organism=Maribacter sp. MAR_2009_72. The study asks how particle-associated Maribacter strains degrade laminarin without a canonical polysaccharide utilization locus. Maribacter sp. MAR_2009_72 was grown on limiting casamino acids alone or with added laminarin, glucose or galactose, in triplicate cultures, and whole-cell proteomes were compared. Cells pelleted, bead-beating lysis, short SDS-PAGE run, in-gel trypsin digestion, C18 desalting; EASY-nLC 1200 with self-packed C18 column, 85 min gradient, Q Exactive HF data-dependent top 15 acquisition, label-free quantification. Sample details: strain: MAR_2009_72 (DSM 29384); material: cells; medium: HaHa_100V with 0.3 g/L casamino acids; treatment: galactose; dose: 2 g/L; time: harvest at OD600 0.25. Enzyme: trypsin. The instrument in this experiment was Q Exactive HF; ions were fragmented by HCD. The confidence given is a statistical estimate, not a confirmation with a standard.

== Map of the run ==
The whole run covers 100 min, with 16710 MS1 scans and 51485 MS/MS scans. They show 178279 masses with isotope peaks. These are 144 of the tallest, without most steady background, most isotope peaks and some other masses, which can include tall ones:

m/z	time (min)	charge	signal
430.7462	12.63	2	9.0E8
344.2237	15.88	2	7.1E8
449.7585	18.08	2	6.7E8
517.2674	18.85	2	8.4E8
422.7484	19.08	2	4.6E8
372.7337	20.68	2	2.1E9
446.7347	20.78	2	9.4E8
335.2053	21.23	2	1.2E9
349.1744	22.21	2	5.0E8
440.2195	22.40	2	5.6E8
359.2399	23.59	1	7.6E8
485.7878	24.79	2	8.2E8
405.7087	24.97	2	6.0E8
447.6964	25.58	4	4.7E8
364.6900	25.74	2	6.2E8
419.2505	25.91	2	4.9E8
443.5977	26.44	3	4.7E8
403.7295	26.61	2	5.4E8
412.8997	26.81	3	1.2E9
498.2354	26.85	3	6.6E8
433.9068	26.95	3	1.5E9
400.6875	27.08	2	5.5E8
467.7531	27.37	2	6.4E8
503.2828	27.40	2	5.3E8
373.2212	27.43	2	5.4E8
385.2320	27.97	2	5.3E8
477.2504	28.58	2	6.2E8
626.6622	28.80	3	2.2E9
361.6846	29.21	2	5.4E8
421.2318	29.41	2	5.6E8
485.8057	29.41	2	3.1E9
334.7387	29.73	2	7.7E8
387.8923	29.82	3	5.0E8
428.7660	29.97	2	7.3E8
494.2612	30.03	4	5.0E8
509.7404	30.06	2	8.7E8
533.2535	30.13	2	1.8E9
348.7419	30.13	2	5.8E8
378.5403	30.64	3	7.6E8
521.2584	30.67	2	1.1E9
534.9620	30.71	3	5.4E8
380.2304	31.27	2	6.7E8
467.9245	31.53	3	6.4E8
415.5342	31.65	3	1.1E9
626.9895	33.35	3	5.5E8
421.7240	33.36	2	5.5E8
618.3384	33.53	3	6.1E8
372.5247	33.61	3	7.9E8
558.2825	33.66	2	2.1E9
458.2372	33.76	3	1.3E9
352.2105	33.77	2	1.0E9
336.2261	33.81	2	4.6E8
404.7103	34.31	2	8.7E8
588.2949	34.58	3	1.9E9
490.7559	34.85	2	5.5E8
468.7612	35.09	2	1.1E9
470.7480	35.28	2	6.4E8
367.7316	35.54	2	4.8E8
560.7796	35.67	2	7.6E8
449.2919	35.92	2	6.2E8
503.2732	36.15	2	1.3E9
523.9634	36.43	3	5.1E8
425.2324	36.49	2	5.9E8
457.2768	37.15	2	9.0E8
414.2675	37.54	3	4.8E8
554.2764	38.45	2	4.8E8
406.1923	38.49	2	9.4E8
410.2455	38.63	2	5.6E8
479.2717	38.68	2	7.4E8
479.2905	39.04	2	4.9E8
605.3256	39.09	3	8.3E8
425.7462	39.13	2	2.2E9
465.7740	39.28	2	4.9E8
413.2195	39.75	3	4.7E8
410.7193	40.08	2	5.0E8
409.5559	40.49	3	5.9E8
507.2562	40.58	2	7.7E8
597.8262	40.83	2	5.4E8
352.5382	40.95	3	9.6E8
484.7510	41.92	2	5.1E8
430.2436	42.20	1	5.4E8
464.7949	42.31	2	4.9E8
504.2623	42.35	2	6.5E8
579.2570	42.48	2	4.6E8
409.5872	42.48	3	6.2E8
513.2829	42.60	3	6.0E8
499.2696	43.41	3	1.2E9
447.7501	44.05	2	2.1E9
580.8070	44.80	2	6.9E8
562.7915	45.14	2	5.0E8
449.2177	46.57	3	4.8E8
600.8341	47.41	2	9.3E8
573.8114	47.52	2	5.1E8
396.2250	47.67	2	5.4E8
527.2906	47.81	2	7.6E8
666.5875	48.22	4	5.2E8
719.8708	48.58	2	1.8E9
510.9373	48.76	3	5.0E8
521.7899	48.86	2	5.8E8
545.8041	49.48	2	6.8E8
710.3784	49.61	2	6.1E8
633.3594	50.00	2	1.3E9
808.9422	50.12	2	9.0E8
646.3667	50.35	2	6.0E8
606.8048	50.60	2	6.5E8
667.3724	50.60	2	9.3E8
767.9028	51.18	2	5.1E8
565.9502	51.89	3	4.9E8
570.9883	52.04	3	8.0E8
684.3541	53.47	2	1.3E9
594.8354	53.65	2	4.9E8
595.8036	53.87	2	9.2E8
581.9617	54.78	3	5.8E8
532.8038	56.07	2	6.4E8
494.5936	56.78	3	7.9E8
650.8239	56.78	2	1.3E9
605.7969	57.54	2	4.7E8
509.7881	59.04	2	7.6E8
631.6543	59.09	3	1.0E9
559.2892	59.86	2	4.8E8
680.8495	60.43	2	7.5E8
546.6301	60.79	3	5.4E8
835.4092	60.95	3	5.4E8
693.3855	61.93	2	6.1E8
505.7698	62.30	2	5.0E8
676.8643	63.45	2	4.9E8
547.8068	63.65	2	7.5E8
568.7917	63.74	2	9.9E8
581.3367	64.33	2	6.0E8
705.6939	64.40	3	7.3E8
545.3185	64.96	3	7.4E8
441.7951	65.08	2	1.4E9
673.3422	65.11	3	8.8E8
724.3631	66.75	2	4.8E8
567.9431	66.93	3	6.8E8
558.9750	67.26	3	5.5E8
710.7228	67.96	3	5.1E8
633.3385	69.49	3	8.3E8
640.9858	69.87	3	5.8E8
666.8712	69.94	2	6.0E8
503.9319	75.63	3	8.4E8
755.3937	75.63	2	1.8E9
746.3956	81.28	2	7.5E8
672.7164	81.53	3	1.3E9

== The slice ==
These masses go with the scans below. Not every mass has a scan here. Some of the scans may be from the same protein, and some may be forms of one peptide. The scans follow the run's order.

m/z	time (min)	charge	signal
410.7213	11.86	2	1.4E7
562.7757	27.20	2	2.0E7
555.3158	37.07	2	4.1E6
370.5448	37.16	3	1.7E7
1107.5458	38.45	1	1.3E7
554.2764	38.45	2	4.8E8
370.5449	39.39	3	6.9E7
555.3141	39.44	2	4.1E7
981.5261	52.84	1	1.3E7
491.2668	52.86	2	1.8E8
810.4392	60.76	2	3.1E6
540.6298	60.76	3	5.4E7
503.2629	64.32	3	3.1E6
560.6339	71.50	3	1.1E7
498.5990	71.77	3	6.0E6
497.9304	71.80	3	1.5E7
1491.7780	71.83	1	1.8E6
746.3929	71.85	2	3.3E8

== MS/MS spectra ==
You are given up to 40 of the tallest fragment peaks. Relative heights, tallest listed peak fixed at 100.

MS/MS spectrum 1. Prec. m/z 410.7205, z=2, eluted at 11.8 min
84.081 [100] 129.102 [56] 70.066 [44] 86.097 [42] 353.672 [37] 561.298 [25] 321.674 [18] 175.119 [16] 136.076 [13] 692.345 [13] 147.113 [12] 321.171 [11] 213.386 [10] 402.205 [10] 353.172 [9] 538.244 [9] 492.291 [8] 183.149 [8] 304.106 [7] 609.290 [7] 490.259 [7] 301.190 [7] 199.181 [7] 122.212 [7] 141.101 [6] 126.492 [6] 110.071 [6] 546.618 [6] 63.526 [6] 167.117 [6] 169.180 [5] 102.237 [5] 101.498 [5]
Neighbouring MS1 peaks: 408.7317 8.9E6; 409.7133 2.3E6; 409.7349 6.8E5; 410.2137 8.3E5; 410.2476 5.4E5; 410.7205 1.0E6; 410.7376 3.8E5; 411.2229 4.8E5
Peptide call: KMASIDR
Estimated probability: 0.98
Next best: -
Assigned peaks: 84.081 -> imm(K-NH3) | 86.097 -> imm(L/I) | 561.298 -> y5 | 175.119 -> y1 | 692.345 -> y6 | 402.205 -> p-NH3 2+ | 490.259 -> y4

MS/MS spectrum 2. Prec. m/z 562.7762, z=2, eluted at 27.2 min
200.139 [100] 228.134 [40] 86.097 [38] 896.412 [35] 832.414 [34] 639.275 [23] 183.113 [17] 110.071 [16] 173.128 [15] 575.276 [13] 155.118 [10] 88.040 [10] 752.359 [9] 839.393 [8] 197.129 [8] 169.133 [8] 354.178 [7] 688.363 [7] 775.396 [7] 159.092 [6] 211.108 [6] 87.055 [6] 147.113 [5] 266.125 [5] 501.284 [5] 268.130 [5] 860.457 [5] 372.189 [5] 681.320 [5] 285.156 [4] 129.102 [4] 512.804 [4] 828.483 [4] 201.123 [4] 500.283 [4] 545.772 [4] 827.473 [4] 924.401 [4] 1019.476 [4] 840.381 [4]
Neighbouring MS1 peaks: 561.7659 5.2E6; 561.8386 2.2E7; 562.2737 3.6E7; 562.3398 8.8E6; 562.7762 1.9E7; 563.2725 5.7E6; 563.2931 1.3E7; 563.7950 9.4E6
Peptide call: NLGSISEM[+15.9949]TR selected as M+1
Estimated probability: 0.80
Next best: -
Assigned peaks: 200.139 -> a2 | 228.134 -> b2 | 86.097 -> imm(L/I) | 896.412 -> y8 | 832.414 -> y8-CH4SO | 639.275 -> y5 | 183.113 -> int SI-H2O | 173.128 -> int SI-CO | 575.276 -> y5-CH4SO | 752.359 -> y6 | 839.393 -> y7 | 354.178 -> b4-H2O | 688.363 -> y6-CH4SO | 775.396 -> y7-CH4SO | 211.108 -> b2-NH3 | 87.055 -> a1 | 268.130 -> b3-NH3 | 372.189 -> b4 | 285.156 -> b3 | 201.123 -> int SI

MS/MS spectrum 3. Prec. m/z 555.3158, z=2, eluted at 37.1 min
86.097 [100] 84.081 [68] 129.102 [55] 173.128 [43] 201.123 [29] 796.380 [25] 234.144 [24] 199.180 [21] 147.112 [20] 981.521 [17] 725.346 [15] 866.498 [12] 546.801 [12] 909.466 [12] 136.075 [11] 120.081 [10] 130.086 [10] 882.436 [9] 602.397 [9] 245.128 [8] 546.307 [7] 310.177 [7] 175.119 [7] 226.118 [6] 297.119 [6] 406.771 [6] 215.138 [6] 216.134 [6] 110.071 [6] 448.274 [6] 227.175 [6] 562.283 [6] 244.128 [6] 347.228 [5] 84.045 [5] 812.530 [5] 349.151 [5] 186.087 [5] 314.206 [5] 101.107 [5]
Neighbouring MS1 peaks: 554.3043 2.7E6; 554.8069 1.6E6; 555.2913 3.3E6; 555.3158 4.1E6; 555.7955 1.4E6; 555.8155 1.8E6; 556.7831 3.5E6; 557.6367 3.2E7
Peptide call: KDGTFLTLSK
Estimated probability: 0.99
Next best: -
Assigned peaks: 86.097 -> imm(L/I) | 84.081 -> imm(K-NH3) | 129.102 -> y1-H2O | 234.144 -> y2 | 147.112 -> y1 | 981.521 -> y9 | 866.498 -> y8 | 546.801 -> p-NH3 2+ | 120.081 -> imm(F) | 130.086 -> y1-NH3 | 546.307 -> p-H2O 2+ | 226.118 -> b2-H2O | 216.134 -> a2 | 448.274 -> y4 | 244.128 -> b2 | 347.228 -> y3 | 101.107 -> a1

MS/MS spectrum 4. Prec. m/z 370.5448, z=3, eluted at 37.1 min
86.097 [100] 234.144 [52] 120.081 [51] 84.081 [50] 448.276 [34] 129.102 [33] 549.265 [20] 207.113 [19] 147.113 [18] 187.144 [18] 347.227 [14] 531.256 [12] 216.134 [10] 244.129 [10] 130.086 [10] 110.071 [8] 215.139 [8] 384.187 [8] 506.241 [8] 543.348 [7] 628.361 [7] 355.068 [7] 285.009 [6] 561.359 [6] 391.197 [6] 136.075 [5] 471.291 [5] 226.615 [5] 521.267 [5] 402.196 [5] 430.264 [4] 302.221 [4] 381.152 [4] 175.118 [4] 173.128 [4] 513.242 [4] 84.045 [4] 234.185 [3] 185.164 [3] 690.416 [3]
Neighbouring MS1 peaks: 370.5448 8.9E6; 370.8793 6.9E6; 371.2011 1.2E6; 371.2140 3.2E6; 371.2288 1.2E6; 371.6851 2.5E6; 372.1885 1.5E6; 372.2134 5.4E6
The same neutral mass as scan 3, in a different charge state and at about the same time. Recurring here: that scan's b2, y1, y2, y3 and y4.
Peptide call: KDGTFLTLSK
Estimated probability: 0.99
Next best: -
Assigned peaks: 86.097 -> imm(L/I) | 234.144 -> y2 | 120.081 -> imm(F) | 84.081 -> imm(K-NH3) | 448.276 -> y4 | 129.102 -> y1-H2O | 549.265 -> b5 | 147.113 -> y1 | 187.144 -> int LT-CO | 347.227 -> y3 | 531.256 -> b5-H2O | 216.134 -> a2 | 244.129 -> b2 | 130.086 -> y1-NH3 | 215.139 -> int LT | 384.187 -> b4-H2O | 543.348 -> y5-H2O | 561.359 -> y5 | 521.267 -> a5 | 402.196 -> b4 | 430.264 -> y4-H2O | 690.416 -> y6-H2O

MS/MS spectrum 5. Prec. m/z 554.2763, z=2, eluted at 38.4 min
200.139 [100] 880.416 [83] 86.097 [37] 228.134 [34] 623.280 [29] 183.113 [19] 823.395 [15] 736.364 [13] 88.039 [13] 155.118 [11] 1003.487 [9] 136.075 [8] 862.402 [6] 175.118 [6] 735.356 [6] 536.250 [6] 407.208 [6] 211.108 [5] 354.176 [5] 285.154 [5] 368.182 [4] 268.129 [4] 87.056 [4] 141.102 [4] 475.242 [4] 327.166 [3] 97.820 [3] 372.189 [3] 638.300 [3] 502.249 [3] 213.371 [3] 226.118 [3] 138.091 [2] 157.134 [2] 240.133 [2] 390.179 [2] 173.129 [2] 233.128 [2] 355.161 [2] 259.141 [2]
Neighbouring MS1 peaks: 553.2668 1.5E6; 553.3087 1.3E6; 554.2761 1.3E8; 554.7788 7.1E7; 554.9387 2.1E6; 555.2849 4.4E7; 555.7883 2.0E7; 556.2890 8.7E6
Peptide call: NLGSISEMTR
Estimated probability: 0.99
Next best: -
Assigned peaks: 200.139 -> a2 | 880.416 -> y8 | 86.097 -> imm(L/I) | 228.134 -> b2 | 623.280 -> y5 | 823.395 -> y7 | 736.364 -> y6 | 862.402 -> y8-H2O | 175.118 -> y1 | 536.250 -> y4 | 407.208 -> y3 | 211.108 -> b2-NH3 | 354.176 -> b4-H2O | 285.154 -> b3 | 268.129 -> b3-NH3 | 87.056 -> a1 | 372.189 -> b4 | 390.179 -> y3-NH3 | 355.161 -> b4-NH3 | 259.141 -> y2-NH3

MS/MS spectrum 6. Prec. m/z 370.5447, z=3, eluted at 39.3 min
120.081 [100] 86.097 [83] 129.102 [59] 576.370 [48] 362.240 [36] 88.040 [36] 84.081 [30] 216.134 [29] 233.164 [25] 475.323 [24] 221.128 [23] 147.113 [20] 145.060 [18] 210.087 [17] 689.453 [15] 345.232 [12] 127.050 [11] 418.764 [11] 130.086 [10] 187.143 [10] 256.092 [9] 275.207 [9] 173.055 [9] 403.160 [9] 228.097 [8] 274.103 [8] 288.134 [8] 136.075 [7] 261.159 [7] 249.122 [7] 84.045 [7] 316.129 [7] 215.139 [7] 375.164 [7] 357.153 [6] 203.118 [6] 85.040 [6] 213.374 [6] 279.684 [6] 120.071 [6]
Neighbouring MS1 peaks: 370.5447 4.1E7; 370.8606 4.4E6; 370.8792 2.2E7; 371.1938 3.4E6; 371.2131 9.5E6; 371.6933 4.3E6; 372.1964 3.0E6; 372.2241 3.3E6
Peptide call: DGTFLTLSKK
Estimated probability: 0.99
Next best: -
Assigned peaks: 120.081 -> imm(F) | 86.097 -> imm(L/I) | 129.102 -> y1-H2O | 576.370 -> y5 | 362.240 -> y3 | 88.040 -> a1 | 84.081 -> imm(K-NH3) | 216.134 -> int SK | 233.164 -> int FL-CO | 475.323 -> y4 | 221.128 -> int TF-CO | 147.113 -> y1 | 145.060 -> a2 | 689.453 -> y6 | 345.232 -> y6 2+ | 418.764 -> y7 2+ | 130.086 -> y1-NH3 | 187.143 -> int LT-CO | 256.092 -> b3-H2O | 275.207 -> y2 | 173.055 -> b2 | 403.160 -> b4-H2O | 274.103 -> b3 | 261.159 -> int FL | 249.122 -> int TF | 215.139 -> int LT | 279.684 -> y5-H2O 2+

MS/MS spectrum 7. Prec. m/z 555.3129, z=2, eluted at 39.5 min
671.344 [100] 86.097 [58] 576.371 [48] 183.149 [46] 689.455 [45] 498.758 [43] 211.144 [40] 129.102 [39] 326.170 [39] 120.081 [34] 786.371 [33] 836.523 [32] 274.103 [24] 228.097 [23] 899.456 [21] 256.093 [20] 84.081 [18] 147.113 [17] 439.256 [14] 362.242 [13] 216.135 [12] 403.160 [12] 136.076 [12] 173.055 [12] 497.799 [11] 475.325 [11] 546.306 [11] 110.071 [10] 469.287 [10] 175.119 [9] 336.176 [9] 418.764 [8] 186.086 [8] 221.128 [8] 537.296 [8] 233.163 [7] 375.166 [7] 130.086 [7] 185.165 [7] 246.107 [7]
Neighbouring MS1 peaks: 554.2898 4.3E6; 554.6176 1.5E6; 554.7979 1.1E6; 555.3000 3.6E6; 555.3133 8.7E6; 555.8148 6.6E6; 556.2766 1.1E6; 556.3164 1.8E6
Same neutral mass as scan 6, in a different charge state and at about the same time. The peaks in common include that scan's b2, b3, y1, y3, y4, y5, y6 and y7 2+.
Peptide call: DGTFLTLSKK
Estimated probability: 0.99
Next best: -
Assigned peaks: 86.097 -> imm(L/I) | 576.371 -> y5 | 689.455 -> y6 | 129.102 -> y1-H2O | 120.081 -> imm(F) | 836.523 -> y7 | 274.103 -> b3 | 256.093 -> b3-H2O | 84.081 -> imm(K-NH3) | 147.113 -> y1 | 362.242 -> y3 | 216.135 -> int SK | 403.160 -> b4-H2O | 173.055 -> b2 | 497.799 -> y9 2+ | 475.325 -> y4 | 546.306 -> p-H2O 2+ | 469.287 -> y8 2+ | 418.764 -> y7 2+ | 130.086 -> y1-NH3 | 246.107 -> a3

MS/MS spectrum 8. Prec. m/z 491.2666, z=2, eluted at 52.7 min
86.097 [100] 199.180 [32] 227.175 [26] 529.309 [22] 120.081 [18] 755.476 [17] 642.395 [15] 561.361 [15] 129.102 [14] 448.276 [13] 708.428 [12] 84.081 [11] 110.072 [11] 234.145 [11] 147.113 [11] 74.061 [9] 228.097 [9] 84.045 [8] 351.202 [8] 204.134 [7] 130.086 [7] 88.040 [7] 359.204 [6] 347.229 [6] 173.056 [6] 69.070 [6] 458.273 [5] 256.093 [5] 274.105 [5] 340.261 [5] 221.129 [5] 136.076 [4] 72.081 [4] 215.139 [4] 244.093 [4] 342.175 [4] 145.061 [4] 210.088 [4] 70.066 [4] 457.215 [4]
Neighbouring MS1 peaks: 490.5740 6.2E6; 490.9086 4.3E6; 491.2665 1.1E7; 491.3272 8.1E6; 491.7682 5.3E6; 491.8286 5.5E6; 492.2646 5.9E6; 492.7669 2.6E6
Relative to scan 7, the neutral mass is about 128.09 Da lighter. Shared peaks include scan 7's b2, b3 and y1. Shifted by that mass: scan 7's y3 to 234.145 (y2 here), y4 to 347.229 (y3 here), y5 to 448.276 (y4 here), y6 to 561.361 (y5 here), y7 to 708.428 (y6 here).
Peptide call: DGTFLTLSK
Estimated probability: 0.99
Next best: -
Assigned peaks: 86.097 -> imm(L/I) | 120.081 -> imm(F) | 561.361 -> y5 | 129.102 -> y1-H2O | 448.276 -> y4 | 708.428 -> y6 | 84.081 -> imm(K-NH3) | 234.145 -> y2 | 147.113 -> y1 | 74.061 -> imm(T) | 130.086 -> y1-NH3 | 88.040 -> a1 | 347.229 -> y3 | 173.056 -> b2 | 256.093 -> b3-H2O | 274.105 -> b3 | 215.139 -> int LT | 145.061 -> a2

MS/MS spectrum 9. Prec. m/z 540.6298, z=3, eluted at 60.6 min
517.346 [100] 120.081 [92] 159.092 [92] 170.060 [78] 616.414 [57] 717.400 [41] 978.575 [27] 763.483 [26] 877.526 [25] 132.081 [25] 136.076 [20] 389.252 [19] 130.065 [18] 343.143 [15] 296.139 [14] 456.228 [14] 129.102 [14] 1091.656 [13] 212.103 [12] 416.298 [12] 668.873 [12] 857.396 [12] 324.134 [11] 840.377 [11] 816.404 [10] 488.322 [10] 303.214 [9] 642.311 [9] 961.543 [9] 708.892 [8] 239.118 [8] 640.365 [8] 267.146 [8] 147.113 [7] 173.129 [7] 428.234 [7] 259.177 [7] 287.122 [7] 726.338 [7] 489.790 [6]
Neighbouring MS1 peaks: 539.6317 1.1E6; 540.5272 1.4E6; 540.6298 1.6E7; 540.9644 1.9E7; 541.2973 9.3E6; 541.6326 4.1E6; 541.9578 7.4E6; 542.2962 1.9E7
Peptide call: WPGGMLTNFVTIRK
Estimated probability: 0.99
Next best: -
Assigned peaks: 517.346 -> y4 | 120.081 -> imm(F) | 159.092 -> imm(W) | 616.414 -> y5 | 717.400 -> y13 2+ | 978.575 -> y8 | 763.483 -> y6 | 877.526 -> y7 | 343.143 -> int PGGM | 456.228 -> int PGGML | 129.102 -> y1-H2O | 1091.656 -> y9 | 212.103 -> int PGG | 416.298 -> y3 | 668.873 -> y12 2+ | 857.396 -> b8 | 840.377 -> b8-NH3 | 303.214 -> y2 | 642.311 -> b6 | 961.543 -> y8-NH3 | 708.892 -> y13-NH3 2+ | 640.365 -> y11 2+ | 147.113 -> y1 | 259.177 -> y4 2+ | 489.790 -> y8 2+

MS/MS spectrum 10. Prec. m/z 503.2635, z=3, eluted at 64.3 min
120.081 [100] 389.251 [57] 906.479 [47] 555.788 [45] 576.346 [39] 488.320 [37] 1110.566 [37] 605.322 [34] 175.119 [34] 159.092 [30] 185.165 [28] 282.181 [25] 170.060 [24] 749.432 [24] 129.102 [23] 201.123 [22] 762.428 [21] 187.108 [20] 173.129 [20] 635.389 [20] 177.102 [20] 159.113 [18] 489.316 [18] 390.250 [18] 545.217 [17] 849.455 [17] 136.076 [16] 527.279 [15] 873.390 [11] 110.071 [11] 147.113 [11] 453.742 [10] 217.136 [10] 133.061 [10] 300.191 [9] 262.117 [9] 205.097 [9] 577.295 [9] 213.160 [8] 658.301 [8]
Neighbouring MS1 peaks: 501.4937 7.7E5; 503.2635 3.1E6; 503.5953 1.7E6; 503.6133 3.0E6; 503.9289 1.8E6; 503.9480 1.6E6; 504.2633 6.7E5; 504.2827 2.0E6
Peptide call: WPGGM[+15.9949]LTNFVTIR
Estimated probability: 0.98
Next best: -
Assigned peaks: 120.081 -> imm(F) | 389.251 -> y3 | 488.320 -> y4 | 175.119 -> y1 | 159.092 -> imm(W) | 749.432 -> y6 | 635.389 -> y5 | 545.217 -> b5 | 873.390 -> b8 | 658.301 -> b6
Likely interfering peptide: VSLVGFGSWSVSKR, 3+, precursor 503.61. Ions: 187.108 -> b2 | 300.191 -> b3 | 489.316 -> y4 | 576.346 -> y5 | 762.428 -> y6 | 849.455 -> y7 | 906.479 -> y8 | 1110.566 -> y10

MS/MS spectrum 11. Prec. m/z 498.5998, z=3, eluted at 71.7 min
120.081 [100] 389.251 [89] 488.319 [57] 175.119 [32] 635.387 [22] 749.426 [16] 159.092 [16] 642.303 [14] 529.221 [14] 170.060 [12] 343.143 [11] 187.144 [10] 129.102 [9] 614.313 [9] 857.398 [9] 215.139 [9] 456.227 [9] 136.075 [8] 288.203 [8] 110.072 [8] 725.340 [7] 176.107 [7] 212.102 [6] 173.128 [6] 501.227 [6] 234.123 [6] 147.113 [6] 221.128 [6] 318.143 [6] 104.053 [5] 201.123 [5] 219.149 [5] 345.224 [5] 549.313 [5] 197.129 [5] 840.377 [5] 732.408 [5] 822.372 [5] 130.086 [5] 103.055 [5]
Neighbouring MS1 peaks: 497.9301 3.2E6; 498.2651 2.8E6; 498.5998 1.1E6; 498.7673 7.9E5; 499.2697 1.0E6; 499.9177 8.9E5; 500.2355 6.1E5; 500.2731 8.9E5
Peptide call: WPGGMLTNFVTIR selected as M+2
Estimated probability: 0.99
Next best: -
Assigned peaks: 120.081 -> imm(F) | 389.251 -> y3 | 488.319 -> y4 | 175.119 -> y1 | 635.387 -> y5 | 749.426 -> y6 | 159.092 -> imm(W) | 642.303 -> b6 | 529.221 -> b5 | 343.143 -> int PGGM | 187.144 -> int LT-CO | 614.313 -> a6 | 857.398 -> b8 | 215.139 -> int LT | 456.227 -> int PGGML | 288.203 -> y2 | 725.340 -> b7-H2O | 212.102 -> int PGG | 173.128 -> int VT-CO | 501.227 -> a5 | 104.053 -> imm(M) | 201.123 -> int VT | 197.129 -> int LT-H2O | 840.377 -> b8-NH3 | 732.408 -> y6-NH3

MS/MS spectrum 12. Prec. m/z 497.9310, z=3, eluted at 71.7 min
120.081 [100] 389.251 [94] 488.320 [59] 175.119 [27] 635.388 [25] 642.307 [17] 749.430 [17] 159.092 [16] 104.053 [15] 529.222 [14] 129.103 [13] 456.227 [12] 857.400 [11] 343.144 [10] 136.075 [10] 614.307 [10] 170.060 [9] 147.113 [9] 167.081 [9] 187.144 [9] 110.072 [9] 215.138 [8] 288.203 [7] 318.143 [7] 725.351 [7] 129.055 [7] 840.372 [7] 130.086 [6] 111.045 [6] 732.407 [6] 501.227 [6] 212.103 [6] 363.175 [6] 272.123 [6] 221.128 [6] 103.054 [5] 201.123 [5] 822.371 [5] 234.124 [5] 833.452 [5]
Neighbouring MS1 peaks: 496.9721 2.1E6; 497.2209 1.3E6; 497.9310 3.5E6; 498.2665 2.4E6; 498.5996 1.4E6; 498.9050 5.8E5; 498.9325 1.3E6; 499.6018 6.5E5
Relative to scan 10, this peptide measures about 16.00 Da lighter. The peaks in common include scan 10's y1, y3, y4, y5 and y6. Moved by the same mass: that scan's b5 to 529.222, b6 to 642.307, b8 to 857.400.
Peptide call: WPGGMLTNFVTIR
Estimated probability: 0.99
Next best: -
Assigned peaks: 120.081 -> imm(F) | 389.251 -> y3 | 488.320 -> y4 | 175.119 -> y1 | 635.388 -> y5 | 642.307 -> b6 | 749.430 -> y6 | 159.092 -> imm(W) | 104.053 -> imm(M) | 529.222 -> b5 | 456.227 -> int PGGML | 857.400 -> b8 | 343.144 -> int PGGM | 187.144 -> int LT-CO | 215.138 -> int LT | 288.203 -> y2 | 725.351 -> b7-H2O | 840.372 -> b8-NH3 | 732.407 -> y6-NH3 | 501.227 -> a5 | 212.103 -> int PGG | 201.123 -> int VT | 833.452 -> y7-NH3

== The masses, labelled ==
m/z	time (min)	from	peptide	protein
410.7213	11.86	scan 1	KMASIDR	rpsB
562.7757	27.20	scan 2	NLGSISEM[+15.9949]TR selected as M+1 (uncertain)	rpsB, if the peptide is right
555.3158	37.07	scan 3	KDGTFLTLSK	rpsB
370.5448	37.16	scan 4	KDGTFLTLSK	rpsB
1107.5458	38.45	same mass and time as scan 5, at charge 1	NLGSISEMTR	rpsB
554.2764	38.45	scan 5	NLGSISEMTR	rpsB
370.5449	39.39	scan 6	DGTFLTLSKK	rpsB
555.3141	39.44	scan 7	DGTFLTLSKK	rpsB
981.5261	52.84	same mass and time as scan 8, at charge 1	DGTFLTLSK	rpsB
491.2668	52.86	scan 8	DGTFLTLSK	rpsB
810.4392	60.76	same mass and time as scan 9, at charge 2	WPGGMLTNFVTIRK	rpsB
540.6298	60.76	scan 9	WPGGMLTNFVTIRK	rpsB
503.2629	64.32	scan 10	WPGGM[+15.9949]LTNFVTIR	rpsB
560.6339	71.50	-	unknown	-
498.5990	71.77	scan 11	WPGGMLTNFVTIR selected as M+2	rpsB
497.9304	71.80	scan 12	WPGGMLTNFVTIR	rpsB
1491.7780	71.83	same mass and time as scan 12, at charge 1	WPGGMLTNFVTIR	rpsB
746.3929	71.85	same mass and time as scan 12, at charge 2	WPGGMLTNFVTIR	rpsB

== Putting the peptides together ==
- Scans 1, 3, 4, 5, 6, 7, 8, 9, 10, 11 and 12: 7 peptides of Small ribosomal subunit protein uS2 (rpsB, A0A1H4MRI2, Maribacter dokdonensis). These scans cover residues 96-109, 113-119, 122-132 and 147-156 of its 377 residues. Scan 2 may belong here too.